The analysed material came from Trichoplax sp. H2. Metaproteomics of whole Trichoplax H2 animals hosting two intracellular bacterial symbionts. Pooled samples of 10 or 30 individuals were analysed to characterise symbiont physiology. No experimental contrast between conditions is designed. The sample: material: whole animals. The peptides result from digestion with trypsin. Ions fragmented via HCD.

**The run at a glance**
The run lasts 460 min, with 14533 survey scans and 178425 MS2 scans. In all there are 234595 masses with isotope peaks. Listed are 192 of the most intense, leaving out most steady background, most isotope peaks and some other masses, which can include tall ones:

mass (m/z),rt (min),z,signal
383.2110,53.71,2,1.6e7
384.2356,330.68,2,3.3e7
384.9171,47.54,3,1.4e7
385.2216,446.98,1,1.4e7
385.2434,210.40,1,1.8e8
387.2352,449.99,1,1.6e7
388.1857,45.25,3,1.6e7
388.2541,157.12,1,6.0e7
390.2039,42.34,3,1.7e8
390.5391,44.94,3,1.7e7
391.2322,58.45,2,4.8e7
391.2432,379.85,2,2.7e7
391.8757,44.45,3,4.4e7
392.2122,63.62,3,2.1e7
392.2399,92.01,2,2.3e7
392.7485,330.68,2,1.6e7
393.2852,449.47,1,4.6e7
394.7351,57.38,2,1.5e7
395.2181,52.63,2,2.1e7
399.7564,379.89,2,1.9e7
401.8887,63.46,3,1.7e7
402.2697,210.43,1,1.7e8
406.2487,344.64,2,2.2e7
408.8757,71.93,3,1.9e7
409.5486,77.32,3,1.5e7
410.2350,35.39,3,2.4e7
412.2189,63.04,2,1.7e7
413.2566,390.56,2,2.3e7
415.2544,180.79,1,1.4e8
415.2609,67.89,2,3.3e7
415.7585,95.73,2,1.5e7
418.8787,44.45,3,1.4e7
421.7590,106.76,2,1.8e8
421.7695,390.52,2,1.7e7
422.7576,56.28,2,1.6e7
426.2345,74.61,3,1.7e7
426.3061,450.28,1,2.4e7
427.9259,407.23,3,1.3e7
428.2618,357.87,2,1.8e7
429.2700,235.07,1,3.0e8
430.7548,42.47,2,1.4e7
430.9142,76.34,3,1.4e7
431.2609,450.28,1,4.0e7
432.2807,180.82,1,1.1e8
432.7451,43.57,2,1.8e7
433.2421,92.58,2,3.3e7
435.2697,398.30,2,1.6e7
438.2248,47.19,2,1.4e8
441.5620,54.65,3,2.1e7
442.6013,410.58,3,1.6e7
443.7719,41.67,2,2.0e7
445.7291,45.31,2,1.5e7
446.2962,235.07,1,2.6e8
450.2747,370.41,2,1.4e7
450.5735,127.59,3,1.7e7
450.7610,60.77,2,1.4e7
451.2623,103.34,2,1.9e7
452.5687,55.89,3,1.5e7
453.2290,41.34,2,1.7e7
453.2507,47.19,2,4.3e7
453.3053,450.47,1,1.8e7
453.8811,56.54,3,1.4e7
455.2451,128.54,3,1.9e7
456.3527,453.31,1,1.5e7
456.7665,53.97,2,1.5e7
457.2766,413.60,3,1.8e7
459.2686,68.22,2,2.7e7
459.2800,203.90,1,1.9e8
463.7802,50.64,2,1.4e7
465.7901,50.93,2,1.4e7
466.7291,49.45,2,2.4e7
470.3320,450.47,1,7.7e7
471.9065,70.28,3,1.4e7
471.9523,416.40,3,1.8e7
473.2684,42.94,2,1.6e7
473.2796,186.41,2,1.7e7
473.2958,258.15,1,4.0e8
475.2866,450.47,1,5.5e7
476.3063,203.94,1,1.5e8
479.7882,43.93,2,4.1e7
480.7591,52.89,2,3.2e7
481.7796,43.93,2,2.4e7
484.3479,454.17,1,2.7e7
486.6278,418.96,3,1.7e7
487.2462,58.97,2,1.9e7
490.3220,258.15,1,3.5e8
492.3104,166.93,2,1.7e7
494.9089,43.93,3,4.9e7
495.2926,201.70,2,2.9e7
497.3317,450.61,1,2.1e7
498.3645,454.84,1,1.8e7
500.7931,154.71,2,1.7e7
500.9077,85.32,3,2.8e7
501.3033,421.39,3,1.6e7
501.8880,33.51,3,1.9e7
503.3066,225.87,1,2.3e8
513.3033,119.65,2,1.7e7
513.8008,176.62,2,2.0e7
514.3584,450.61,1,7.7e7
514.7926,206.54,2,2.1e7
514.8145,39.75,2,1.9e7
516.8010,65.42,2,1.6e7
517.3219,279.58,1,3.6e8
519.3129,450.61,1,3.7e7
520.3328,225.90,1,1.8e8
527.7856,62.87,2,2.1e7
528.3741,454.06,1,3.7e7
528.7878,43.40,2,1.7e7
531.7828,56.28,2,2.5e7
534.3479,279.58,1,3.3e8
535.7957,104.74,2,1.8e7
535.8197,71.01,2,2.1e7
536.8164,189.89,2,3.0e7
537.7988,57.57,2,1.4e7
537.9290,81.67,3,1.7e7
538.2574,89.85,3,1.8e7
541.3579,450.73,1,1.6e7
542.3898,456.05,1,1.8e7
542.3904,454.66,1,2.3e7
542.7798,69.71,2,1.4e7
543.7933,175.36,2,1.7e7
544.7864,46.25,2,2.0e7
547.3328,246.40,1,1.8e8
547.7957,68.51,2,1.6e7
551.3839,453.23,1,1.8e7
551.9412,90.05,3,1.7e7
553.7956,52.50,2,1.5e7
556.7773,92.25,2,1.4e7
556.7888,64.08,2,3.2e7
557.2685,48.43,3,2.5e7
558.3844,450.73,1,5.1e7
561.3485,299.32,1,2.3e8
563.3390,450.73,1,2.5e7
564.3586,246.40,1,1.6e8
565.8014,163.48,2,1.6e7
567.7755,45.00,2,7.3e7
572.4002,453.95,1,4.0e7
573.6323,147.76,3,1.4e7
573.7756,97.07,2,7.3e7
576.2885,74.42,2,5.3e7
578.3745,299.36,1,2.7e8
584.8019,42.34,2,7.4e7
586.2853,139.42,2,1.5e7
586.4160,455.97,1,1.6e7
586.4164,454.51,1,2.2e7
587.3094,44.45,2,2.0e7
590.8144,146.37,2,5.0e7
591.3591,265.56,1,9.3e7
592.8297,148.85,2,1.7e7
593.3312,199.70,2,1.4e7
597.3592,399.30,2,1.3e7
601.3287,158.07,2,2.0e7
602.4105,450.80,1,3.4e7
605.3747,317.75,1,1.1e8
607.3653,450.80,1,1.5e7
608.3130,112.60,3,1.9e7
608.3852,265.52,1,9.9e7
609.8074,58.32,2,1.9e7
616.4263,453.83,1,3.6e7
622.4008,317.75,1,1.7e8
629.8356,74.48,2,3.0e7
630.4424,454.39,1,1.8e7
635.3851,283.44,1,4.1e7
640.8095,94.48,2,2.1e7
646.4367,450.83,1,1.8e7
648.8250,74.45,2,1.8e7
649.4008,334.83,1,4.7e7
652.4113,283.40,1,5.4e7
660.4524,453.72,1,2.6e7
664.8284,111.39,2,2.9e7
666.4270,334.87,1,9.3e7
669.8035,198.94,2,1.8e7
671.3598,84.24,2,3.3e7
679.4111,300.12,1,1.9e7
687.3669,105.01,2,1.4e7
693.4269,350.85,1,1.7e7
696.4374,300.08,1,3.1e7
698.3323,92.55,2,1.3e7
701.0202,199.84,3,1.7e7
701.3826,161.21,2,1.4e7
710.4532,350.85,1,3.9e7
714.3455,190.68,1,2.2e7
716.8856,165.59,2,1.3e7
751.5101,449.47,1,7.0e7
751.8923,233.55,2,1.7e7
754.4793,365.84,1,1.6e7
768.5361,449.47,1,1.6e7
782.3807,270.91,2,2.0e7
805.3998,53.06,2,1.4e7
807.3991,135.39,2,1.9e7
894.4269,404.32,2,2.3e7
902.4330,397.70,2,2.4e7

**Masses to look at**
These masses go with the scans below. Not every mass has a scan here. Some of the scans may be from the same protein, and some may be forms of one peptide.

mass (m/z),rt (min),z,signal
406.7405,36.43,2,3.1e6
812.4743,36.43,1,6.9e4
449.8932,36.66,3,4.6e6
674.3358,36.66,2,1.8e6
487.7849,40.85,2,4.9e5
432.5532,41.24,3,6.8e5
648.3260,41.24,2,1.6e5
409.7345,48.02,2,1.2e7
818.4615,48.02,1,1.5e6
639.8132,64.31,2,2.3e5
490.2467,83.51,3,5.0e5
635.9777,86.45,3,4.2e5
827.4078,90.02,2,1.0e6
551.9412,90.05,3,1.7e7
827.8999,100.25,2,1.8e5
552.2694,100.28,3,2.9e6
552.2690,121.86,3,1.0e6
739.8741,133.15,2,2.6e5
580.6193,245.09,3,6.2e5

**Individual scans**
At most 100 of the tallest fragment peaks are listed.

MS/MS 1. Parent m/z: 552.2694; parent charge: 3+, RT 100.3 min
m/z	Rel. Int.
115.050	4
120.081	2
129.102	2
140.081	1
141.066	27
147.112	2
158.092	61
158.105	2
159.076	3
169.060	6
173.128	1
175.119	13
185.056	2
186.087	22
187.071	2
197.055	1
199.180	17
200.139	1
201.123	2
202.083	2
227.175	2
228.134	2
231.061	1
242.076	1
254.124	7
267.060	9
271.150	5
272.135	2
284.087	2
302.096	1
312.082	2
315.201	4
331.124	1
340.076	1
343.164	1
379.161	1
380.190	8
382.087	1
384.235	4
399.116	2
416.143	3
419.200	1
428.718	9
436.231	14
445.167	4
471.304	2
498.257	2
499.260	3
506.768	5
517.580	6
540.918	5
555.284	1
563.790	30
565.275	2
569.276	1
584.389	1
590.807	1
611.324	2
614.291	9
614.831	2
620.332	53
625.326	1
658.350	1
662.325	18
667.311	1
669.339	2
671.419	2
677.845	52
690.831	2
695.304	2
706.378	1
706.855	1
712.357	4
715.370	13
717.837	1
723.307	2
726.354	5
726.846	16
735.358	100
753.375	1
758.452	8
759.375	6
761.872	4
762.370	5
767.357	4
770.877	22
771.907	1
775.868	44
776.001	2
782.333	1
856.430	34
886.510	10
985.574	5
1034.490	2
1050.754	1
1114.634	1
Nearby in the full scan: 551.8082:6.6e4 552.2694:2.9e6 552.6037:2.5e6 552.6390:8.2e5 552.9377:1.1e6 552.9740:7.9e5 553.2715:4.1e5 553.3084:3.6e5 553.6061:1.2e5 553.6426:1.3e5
Ranked matches:
1. NAN[Deamidated]DINRPPPEFNR 99%
Labelled peaks: {"y1": 175.119, "y3": 436.231, "y4": 565.275, "y5": 662.325, "y6": 759.375, "y6^2": 380.190, "y7": 856.430, "y7^2": 428.718, "y8^2": 506.768, "y9^2": 563.790, "y10^2": 620.332, "y11^2": 677.845, "y12^2": 735.358, "y13^2": 770.877, "b2": 186.087, "b4": 416.143, "y2-18": 271.150, "y2-17": 272.135, "y3-17": 419.200, "y8-17^2": 498.257, "y10-18^2": 611.324, "y11-17^2": 669.339, "y12-18^2": 726.354, "y12-17^2": 726.846, "y13-18^2": 761.872, "y13-17^2": 762.370, "b2-17": 169.060, "b3-17": 284.087, "b4-17": 399.116, "a2": 158.092, "int(AN[Deamidated]-28)": 159.076, "int(AN[Deamidated])": 187.071, "int(IN-28)": 200.139, "int(IN)": 228.134, "int(N[Deamidated]D)": 231.061, "int(AN[Deamidated]D)": 302.096, "int(INR)": 384.235, "int(DINR)": 499.260, "imm F": 120.081}

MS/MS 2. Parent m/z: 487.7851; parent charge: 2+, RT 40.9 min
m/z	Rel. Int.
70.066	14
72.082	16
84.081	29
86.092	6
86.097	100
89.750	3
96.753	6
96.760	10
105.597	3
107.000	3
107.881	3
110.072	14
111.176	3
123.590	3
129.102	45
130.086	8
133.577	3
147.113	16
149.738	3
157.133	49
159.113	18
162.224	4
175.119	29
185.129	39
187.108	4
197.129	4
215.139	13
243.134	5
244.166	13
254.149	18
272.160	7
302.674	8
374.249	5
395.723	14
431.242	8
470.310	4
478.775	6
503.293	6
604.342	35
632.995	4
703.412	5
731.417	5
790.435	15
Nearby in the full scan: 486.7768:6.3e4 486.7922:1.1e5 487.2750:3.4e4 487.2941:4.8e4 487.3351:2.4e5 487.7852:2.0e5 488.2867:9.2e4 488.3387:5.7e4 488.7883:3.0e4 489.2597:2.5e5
Ranked matches:
1. LASVTEAKR 99%
Labelled peaks: {"y1": 175.119, "y3": 374.249, "y4": 503.293, "y5": 604.342, "y5^2": 302.674, "y6": 703.412, "y7": 790.435, "y7^2": 395.723, "y8^2": 431.242, "b2": 185.129, "b3": 272.160, "b3-18": 254.149, "a2": 157.133, "a3": 244.166, "precursor-18^2": 478.775, "int(SV-28)": 159.113, "int(SV)": 187.108, "imm V": 72.082, "imm K-17": 84.081, "imm L/I": 86.097}

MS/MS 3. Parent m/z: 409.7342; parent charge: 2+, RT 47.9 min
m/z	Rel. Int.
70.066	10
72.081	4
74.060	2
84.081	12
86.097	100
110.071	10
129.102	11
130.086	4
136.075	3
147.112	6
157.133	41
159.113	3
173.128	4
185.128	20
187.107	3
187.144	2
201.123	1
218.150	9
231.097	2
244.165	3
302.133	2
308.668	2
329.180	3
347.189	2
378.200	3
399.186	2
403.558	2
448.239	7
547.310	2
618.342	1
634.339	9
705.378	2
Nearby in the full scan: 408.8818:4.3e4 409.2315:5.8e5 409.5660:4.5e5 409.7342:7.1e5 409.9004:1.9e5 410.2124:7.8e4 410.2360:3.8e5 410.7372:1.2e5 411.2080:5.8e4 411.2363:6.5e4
Compared with scan 2, this peptide measures about 156.10 Da lighter. Recurring here: that scan's b2. Shifted by that mass: scan 2's y3 to 218.150 (y2 here), y4 to 347.189 (y3 here), y5 to 448.239 (y4 here), y6 to 547.310 (y5 here), y7 to 634.339 (y6 here).
Ranked matches:
1. LASVTEAK 99%
Labelled peaks: {"y1": 147.112, "y2": 218.150, "y3": 347.189, "y4": 448.239, "y5": 547.310, "y6": 634.339, "y7": 705.378, "b2": 185.128, "y1-18": 129.102, "y1-17": 130.086, "y2-17": 201.123, "y3-18": 329.180, "y6-18^2": 308.668, "a2": 157.133, "a3": 244.165, "int(SV-28)": 159.113, "int(SV)": 187.107, "int(TE)": 231.097, "int(TEA)": 302.133, "imm V": 72.081, "imm T": 74.060, "imm K-17": 84.081, "imm L/I": 86.097}

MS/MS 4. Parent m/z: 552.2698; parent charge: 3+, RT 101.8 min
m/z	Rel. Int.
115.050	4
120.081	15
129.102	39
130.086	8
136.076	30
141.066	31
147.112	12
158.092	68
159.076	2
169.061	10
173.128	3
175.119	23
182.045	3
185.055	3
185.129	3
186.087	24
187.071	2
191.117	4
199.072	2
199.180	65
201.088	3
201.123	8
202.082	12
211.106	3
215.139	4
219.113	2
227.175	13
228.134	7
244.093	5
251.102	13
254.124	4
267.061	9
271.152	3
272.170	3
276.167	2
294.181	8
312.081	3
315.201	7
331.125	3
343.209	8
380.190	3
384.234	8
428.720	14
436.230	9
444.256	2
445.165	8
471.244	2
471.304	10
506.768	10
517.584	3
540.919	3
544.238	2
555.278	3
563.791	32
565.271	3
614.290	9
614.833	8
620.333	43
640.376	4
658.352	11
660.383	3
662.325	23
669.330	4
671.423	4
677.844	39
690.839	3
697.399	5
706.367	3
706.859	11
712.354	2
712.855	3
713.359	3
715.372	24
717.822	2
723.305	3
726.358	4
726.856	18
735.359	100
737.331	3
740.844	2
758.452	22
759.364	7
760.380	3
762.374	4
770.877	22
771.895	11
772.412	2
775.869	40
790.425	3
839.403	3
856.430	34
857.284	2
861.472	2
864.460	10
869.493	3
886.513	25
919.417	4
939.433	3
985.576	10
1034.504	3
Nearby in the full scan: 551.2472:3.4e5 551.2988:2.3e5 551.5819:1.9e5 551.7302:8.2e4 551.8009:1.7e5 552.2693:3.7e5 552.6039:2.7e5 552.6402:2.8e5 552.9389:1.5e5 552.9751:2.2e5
The same precursor as scan 1, but 2 min later. The peaks in common include scan 1's y7, y7^2, y8^2, y9^2, y10^2, y11^2, y12^2 and y13^2.
Ranked matches:
1. NAN[Deamidated]DINRPPPEFNR 99%
Labelled peaks: {"y1": 175.119, "y3": 436.230, "y4": 565.271, "y5": 662.325, "y6^2": 380.190, "y7": 856.430, "y7^2": 428.720, "y8^2": 506.768, "y9^2": 563.791, "y10^2": 620.333, "y11^2": 677.844, "y12^2": 735.359, "y13^2": 770.877, "b2": 186.087, "b13^2": 740.844, "y2-18": 271.152, "y7-17": 839.403, "y9-17^2": 555.278, "y11-17^2": 669.330, "y12-18^2": 726.358, "b2-17": 169.061, "a2": 158.092, "int(AN[Deamidated]-28)": 159.076, "int(AN[Deamidated])": 187.071, "int(IN)": 228.134, "int(INR)": 384.234, "imm F": 120.081}

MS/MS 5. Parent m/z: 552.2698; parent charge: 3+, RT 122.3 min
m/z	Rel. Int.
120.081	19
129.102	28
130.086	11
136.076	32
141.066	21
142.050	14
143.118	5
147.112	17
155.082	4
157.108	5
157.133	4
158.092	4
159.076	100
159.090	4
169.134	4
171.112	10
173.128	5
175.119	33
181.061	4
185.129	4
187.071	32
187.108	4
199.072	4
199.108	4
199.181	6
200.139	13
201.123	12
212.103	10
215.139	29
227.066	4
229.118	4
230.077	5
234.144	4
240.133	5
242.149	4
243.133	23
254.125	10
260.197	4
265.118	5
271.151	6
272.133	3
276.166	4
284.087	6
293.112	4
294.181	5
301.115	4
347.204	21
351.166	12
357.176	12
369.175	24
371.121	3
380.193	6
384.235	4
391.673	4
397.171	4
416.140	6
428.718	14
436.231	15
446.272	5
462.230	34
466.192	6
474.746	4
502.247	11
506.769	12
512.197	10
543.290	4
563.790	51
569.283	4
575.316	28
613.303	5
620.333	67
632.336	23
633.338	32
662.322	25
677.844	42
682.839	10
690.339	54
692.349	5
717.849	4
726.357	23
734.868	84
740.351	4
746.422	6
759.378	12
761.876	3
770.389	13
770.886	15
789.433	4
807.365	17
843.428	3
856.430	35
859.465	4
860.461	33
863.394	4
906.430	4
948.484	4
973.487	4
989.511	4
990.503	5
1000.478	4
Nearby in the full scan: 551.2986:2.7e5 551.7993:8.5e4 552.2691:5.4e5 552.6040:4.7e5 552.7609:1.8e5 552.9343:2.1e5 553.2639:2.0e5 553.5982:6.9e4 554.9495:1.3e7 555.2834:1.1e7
Same precursor as scan 4, but 20 min later. A modification may sit on another residue here, which would move the fragments between the two sites. The peaks in common include scan 4's y5, y6^2, y7, y7^2, y8^2, y9^2, y10^2 and y11^2.
Ranked matches:
1. N[Deamidated]ANDINRPPPEFNR 98%
Labelled peaks: {"y1": 175.119, "y3": 436.231, "y5": 662.322, "y6": 759.378, "y6^2": 380.193, "y7": 856.430, "y7^2": 428.718, "y8^2": 506.769, "y9^2": 563.790, "y10^2": 620.333, "y11^2": 677.844, "y12^2": 734.868, "y13^2": 770.389, "b2": 187.071, "b3": 301.115, "b4": 416.140, "y1-18": 157.108, "y1-17": 158.092, "y2-18": 271.151, "y2-17": 272.133, "y12-17^2": 726.357, "y13-17^2": 761.876, "b3-17": 284.087, "b5-17": 512.197, "b7-17^2": 391.673, "a2": 159.076, "int(DI-28)": 201.123, "int(DI)": 229.118, "int(ND)": 230.077, "int(INR)": 384.235, "imm F": 120.081, "y13^2 iso1": 770.886}

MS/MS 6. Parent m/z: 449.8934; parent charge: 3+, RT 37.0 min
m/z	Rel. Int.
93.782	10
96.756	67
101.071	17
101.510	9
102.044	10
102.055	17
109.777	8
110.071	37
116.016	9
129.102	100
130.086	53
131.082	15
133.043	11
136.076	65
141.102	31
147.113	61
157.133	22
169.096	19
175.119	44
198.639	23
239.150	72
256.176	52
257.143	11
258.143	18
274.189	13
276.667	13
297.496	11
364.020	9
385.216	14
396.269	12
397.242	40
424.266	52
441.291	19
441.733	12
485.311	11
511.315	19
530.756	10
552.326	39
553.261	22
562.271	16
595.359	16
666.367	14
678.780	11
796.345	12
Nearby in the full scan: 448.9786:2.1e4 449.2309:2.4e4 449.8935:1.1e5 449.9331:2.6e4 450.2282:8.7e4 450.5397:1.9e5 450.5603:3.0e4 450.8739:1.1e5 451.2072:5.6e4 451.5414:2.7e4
Ranked matches:
1. VRPAQNENYEK 99%
Labelled peaks: {"y1": 147.113, "y4": 553.261, "y6": 796.345, "b2": 256.176, "b4": 424.266, "b5": 552.326, "b5^2": 276.667, "b6": 666.367, "y1-18": 129.102, "y1-17": 130.086, "y2-18": 258.143, "b2-17": 239.150, "a4": 396.269, "int(PA-28)": 141.102, "int(PA)": 169.096, "imm Q": 101.071, "imm E": 102.055, "imm Y": 136.076}

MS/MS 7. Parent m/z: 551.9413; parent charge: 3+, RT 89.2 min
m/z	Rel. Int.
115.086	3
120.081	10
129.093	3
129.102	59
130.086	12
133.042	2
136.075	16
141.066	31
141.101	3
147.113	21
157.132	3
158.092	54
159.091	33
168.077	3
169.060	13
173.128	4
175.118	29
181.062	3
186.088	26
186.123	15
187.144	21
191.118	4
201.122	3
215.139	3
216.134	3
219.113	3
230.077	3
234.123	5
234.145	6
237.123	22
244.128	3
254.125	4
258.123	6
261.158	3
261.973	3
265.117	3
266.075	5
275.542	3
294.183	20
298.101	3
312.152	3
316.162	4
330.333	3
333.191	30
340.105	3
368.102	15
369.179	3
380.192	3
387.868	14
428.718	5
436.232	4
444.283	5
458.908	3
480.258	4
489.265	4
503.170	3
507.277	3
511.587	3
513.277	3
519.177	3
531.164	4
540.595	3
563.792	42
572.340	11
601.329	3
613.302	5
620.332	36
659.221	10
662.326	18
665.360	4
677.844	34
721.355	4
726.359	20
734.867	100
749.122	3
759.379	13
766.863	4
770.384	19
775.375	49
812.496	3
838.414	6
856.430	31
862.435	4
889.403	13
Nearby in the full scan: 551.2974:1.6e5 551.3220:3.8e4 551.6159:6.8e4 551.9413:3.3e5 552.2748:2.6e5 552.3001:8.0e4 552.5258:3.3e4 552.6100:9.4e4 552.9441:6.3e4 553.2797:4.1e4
Relative to scan 1, the neutral mass is about 0.98 Da lighter. Recurring here: scan 1's y5, y6, y6^2, y7, y7^2, y9^2, y10^2 and y11^2. Moved by the same mass, divided by the ion's charge: that scan's y12^2 to 734.867, y13^2 to 770.384.
Ranked matches:
1. NANDINRPPPEFNR 99%
Labelled peaks: {"y1": 175.118, "y3": 436.232, "y5": 662.326, "y6": 759.379, "y6^2": 380.192, "y7": 856.430, "y7^2": 428.718, "y9^2": 563.792, "y10^2": 620.332, "y11^2": 677.844, "y12^2": 734.867, "y13^2": 770.384, "b2": 186.088, "y7-18": 838.414, "y12-17^2": 726.359, "b2-18": 168.077, "b2-17": 169.060, "a2": 158.092, "int(ND)": 230.077, "imm F": 120.081}

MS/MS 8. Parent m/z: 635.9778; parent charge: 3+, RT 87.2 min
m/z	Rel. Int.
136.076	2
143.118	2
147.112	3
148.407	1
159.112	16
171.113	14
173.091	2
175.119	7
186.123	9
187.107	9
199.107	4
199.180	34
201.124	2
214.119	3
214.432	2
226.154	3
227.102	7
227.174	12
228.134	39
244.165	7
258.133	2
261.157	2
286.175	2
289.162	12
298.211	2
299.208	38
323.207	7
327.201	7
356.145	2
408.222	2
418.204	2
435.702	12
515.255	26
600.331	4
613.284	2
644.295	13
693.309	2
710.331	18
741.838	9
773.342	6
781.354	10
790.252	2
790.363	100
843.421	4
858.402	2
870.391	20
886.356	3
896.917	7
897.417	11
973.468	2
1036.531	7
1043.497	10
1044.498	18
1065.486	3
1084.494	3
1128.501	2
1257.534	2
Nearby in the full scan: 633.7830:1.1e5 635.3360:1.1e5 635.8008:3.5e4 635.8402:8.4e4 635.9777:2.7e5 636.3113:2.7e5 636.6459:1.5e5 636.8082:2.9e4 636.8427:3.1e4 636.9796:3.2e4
Ranked matches:
1. IGGVPPKEEEPEEPENR 99%
Labelled peaks: {"y1": 175.119, "y2": 289.162, "y3": 418.204, "y4": 515.255, "y4^2": 258.133, "y5": 644.295, "y6": 773.342, "y7": 870.391, "y7^2": 435.702, "y10": 1257.534, "y11^2": 693.309, "y12^2": 741.838, "y13^2": 790.363, "y16^2": 896.917, "b2": 171.113, "b3": 228.134, "b4": 327.201, "b10": 1036.531, "y13-18^2": 781.354, "a2": 143.118, "a4": 299.208, "int(EP-28)": 199.107, "int(GGV)": 214.119, "int(PK)": 226.154, "int(EP)": 227.102, "int(PPK)": 323.207, "int(EEP)": 356.145, "int(PKEEE)": 613.284, "int(PPKEEE)": 710.331, "y16^2 iso1": 897.417}

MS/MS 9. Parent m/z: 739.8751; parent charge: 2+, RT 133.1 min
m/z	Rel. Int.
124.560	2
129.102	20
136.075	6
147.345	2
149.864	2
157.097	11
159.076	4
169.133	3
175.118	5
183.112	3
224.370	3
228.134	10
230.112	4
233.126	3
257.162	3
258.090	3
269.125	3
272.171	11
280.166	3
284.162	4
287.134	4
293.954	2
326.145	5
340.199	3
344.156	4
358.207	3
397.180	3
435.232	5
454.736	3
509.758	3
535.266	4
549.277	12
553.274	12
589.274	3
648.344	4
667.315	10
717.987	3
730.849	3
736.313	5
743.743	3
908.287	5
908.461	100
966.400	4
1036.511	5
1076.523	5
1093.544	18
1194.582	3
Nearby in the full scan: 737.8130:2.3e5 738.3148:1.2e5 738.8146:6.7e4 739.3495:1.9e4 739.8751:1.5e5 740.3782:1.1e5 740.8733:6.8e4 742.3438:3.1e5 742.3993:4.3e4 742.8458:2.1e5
Ranked matches:
1. GVAGTGQPYVNYPR 99%
Labelled peaks: {"y1": 175.118, "y2": 272.171, "y3": 435.232, "y4": 549.277, "y5": 648.344, "y7": 908.461, "y7^2": 454.736, "y8": 1036.511, "y9": 1093.544, "y10": 1194.582, "b2": 157.097, "b3": 228.134, "y9-17": 1076.523, "b7-18": 553.274, "a2": 129.102, "int(GT)": 159.076, "int(AGT)": 230.112, "int(TGQ-18)": 269.125, "int(TGQ)": 287.134, "int(GTGQ)": 344.156, "imm Y": 136.075}

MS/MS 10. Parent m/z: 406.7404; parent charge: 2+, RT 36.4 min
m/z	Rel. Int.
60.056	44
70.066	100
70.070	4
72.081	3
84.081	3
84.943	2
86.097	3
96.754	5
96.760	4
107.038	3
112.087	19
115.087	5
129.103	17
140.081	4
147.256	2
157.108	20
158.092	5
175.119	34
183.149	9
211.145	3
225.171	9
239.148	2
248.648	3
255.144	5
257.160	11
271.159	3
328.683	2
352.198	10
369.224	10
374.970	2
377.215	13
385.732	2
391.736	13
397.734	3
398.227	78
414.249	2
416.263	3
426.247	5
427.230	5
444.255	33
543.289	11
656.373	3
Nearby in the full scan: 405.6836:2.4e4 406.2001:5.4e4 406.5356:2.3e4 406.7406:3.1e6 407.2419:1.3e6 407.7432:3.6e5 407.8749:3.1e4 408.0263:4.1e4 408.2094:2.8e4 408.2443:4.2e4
Ranked matches:
1. RLSSPPR 99%
Labelled peaks: {"y1": 175.119, "y3": 369.224, "y5": 543.289, "y6": 656.373, "b4": 444.255, "b5^2": 271.159, "y1-18": 157.108, "y1-17": 158.092, "y2-17": 255.144, "y3-17": 352.198, "b4-18": 426.247, "b4-17": 427.230, "a4": 416.263, "precursor-18^2": 397.734, "precursor-17^2": 398.227, "imm P": 70.066, "imm L/I": 86.097, "imm R-17": 112.087}

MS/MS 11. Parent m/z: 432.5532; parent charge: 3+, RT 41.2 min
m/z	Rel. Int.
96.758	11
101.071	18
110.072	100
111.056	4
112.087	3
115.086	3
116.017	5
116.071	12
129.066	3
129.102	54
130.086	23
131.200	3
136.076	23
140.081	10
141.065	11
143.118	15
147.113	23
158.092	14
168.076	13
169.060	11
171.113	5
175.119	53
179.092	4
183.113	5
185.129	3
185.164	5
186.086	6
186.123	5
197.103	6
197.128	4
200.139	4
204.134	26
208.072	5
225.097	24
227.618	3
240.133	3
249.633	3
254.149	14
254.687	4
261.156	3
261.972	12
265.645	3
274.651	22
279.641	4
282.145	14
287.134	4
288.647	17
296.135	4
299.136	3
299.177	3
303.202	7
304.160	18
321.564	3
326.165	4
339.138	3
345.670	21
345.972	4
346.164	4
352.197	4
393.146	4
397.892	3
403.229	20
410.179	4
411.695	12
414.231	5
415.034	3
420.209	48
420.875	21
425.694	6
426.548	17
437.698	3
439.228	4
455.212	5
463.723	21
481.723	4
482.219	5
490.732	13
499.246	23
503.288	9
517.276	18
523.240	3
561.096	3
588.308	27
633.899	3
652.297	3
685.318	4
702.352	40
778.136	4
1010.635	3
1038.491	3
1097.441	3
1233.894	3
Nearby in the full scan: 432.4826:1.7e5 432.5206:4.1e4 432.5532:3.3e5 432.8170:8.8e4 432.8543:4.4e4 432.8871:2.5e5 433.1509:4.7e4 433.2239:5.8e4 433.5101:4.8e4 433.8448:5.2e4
Ranked matches:
1. QGLASHNANVER 99%
Labelled peaks: {"y1": 175.119, "y2": 304.160, "y3": 403.229, "y4": 517.276, "y5": 588.308, "y6": 702.352, "y7^2": 420.209, "y8^2": 463.723, "y9^2": 499.246, "b2": 186.086, "b3": 299.177, "y2-17": 287.134, "y6-17": 685.318, "y7-17^2": 411.695, "y8-17^2": 455.212, "y9-17^2": 490.732, "b2-18": 168.076, "b2-17": 169.060, "b3-17": 282.145, "b4-18": 352.197, "b5-18": 439.228, "b6-18^2": 288.647, "b7-18^2": 345.670, "b7-17^2": 346.164, "a1": 101.071, "a2": 158.092, "precursor-18^3": 426.548, "int(GL-28)": 143.118, "int(GL)": 171.113, "int(LA)": 185.129, "int(SH-28)": 197.103, "int(SH)": 225.097, "int(ASH)": 296.135, "int(SHN)": 339.138, "int(ASHN)": 410.179, "imm H": 110.072, "imm R-17": 112.087}

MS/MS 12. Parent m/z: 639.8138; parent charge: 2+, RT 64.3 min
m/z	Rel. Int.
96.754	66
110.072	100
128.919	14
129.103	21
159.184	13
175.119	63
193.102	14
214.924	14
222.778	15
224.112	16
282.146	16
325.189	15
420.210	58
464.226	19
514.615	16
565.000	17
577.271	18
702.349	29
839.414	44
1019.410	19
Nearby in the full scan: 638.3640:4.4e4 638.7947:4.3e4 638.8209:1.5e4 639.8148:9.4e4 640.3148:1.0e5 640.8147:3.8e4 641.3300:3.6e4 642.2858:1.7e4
Compared with scan 11, the neutral mass is about 17.02 Da lighter. Shared peaks include scan 11's y1, y6 and y7^2. Shifted by that mass: that scan's b3 to 282.146.
Ranked matches:
1. [Gln->pyro-Glu]-QGLASHNANVER 90%
Labelled peaks: {"y1": 175.119, "y6": 702.349, "y7": 839.414, "y7^2": 420.210, "b3": 282.146, "b6": 577.271, "imm H": 110.072}

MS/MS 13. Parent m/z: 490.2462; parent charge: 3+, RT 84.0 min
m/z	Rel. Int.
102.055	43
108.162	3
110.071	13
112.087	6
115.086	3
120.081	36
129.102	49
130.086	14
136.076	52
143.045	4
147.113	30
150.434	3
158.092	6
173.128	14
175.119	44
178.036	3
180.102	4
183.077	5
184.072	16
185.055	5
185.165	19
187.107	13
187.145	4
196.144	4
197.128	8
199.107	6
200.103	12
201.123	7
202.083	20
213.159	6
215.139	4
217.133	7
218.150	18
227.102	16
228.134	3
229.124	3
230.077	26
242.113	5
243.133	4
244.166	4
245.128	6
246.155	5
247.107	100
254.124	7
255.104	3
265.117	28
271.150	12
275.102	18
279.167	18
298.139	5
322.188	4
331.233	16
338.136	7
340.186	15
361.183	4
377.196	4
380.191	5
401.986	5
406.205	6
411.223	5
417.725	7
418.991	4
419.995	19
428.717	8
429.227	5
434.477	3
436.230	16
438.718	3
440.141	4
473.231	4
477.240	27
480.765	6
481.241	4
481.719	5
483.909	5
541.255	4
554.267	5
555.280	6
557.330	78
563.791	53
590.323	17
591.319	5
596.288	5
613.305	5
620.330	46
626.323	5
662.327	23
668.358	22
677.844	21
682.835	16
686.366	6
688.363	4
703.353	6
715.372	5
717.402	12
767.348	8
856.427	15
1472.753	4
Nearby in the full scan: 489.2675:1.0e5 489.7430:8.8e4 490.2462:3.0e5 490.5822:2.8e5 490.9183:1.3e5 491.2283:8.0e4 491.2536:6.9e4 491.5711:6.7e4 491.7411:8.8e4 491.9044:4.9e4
Against scan 7, this peptide measures about 185.09 Da lighter. Recurring here: scan 7's y3, y5, y6^2, y7, y7^2, y9^2, y10^2 and y11^2.
Ranked matches:
1. NDINRPPPEFNR 99%
Labelled peaks: {"y1": 175.119, "y3": 436.230, "y5": 662.327, "y6^2": 380.191, "y7": 856.427, "y7^2": 428.717, "y9^2": 563.791, "y10^2": 620.330, "y11^2": 677.844, "b2": 230.077, "b5": 613.305, "y1-17": 158.092, "y2-18": 271.150, "y9-17^2": 555.280, "a2": 202.083, "imm E": 102.055, "imm R-17": 112.087, "imm F": 120.081}

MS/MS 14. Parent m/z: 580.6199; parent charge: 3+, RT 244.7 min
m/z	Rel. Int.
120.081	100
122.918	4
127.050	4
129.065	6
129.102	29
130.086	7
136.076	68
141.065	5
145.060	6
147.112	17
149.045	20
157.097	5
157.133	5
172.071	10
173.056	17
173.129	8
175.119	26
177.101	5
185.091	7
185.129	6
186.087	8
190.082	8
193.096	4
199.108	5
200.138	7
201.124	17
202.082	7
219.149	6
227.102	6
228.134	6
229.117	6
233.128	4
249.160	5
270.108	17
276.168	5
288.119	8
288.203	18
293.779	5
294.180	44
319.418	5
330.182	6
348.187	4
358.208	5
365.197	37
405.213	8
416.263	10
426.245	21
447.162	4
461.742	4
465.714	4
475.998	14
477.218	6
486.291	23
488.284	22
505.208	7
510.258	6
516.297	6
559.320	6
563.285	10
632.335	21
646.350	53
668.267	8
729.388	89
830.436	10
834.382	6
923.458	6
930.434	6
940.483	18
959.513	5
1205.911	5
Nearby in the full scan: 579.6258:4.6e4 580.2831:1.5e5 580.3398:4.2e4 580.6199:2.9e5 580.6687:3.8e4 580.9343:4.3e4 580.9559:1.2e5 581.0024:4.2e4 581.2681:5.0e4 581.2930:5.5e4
Ranked matches: unassigned

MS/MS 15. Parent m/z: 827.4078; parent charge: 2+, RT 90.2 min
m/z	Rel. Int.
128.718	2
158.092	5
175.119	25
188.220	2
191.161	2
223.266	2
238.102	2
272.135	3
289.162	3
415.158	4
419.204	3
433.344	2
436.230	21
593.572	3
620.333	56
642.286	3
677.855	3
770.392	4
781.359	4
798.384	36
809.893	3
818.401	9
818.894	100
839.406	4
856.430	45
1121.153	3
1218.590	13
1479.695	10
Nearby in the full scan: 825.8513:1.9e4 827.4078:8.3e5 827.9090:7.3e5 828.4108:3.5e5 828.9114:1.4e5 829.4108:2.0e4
The same neutral mass as scan 7, at another charge. Recurring here: that scan's y1, y3, y7, y10^2, y11^2 and y13^2.
Ranked matches:
1. NANDINRPPPEFNR 99%
Labelled peaks: {"y1": 175.119, "y2": 289.162, "y3": 436.230, "y7": 856.430, "y10^2": 620.333, "y11^2": 677.855, "y13^2": 770.392, "b4": 415.158, "b6": 642.286, "b7": 798.384, "b11": 1218.590, "b13": 1479.695, "y3-17": 419.204, "y7-17": 839.406, "b7-17": 781.359, "a2": 158.092, "a3": 272.135, "precursor-18^2": 818.401, "precursor-17^2": 818.894}

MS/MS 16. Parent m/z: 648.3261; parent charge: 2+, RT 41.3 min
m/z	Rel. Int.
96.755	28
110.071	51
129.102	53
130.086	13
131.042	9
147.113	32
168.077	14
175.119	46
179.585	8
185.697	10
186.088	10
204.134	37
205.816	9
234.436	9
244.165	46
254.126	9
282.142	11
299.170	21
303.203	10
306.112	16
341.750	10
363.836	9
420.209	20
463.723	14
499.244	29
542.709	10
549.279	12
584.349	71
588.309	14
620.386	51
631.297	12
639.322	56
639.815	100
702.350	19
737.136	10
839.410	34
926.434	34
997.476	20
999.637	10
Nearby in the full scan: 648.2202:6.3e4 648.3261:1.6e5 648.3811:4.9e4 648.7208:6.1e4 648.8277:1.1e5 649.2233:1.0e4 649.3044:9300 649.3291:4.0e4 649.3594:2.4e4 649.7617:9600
The same neutral mass as scan 11, in a different charge state and at about the same time. The peaks in common include scan 11's b2, b3, y1, y5, y6, y7^2, y8^2 and y9^2.
Ranked matches:
1. QGLASHNANVER 99%
Labelled peaks: {"y1": 175.119, "y5": 588.309, "y6": 702.350, "y7": 839.410, "y7^2": 420.209, "y8": 926.434, "y8^2": 463.723, "y9": 997.476, "y9^2": 499.244, "b2": 186.088, "b3": 299.170, "b2-18": 168.077, "b3-17": 282.142, "precursor-18^2": 639.322, "precursor-17^2": 639.815, "imm H": 110.071}

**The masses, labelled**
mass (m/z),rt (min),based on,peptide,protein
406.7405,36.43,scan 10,RLSSPPR,FERM domain-containing protein (B3S275)
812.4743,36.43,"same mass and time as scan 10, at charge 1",RLSSPPR,FERM domain-containing protein (B3S275)
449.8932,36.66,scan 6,VRPAQNENYEK,FERM domain-containing protein (B3S275)
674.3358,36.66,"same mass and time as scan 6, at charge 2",VRPAQNENYEK,FERM domain-containing protein (B3S275)
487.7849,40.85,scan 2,LASVTEAKR,FERM domain-containing protein (B3S275)
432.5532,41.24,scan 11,QGLASHNANVER,DDHD domain-containing protein (B3S952)
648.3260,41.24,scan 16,QGLASHNANVER,DDHD domain-containing protein (B3S952)
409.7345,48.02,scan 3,LASVTEAK,FERM domain-containing protein (B3S275)
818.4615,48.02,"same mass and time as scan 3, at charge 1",LASVTEAK,FERM domain-containing protein (B3S275)
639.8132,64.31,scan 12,[Gln->pyro-Glu]-QGLASHNANVER,DDHD domain-containing protein (B3S952)
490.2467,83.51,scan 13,NDINRPPPEFNR,FERM domain-containing protein (B3S275)
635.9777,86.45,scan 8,IGGVPPKEEEPEEPENR,FERM domain-containing protein (B3S275)
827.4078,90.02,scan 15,NANDINRPPPEFNR,FERM domain-containing protein (B3S275)
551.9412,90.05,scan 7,NANDINRPPPEFNR,FERM domain-containing protein (B3S275)
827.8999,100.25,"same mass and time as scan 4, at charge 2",NAN[Deamidated]DINRPPPEFNR,FERM domain-containing protein (B3S275)
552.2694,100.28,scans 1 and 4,NAN[Deamidated]DINRPPPEFNR,FERM domain-containing protein (B3S275)
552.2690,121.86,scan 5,N[Deamidated]ANDINRPPPEFNR,FERM domain-containing protein (B3S275)
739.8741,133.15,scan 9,GVAGTGQPYVNYPR,DDHD domain-containing protein (B3S952)
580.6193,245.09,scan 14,unknown,-

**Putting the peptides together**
- Scans 1, 2, 3, 4, 5, 6, 7, 8, 10, 13 and 15: 7 peptides of FERM domain-containing protein (TRIADDRAFT_64069, B3S275, Trichoplax adhaerens). These scans cover residues 213-223, 229-237, 259-272 and 277-300 of its 395 residues.
- Scans 9, 11, 12 and 16: 2 peptides of DDHD domain-containing protein (TRIADDRAFT_31284, B3S952, Trichoplax adhaerens). These scans cover residues 423-434 and 440-453 of its 636 residues.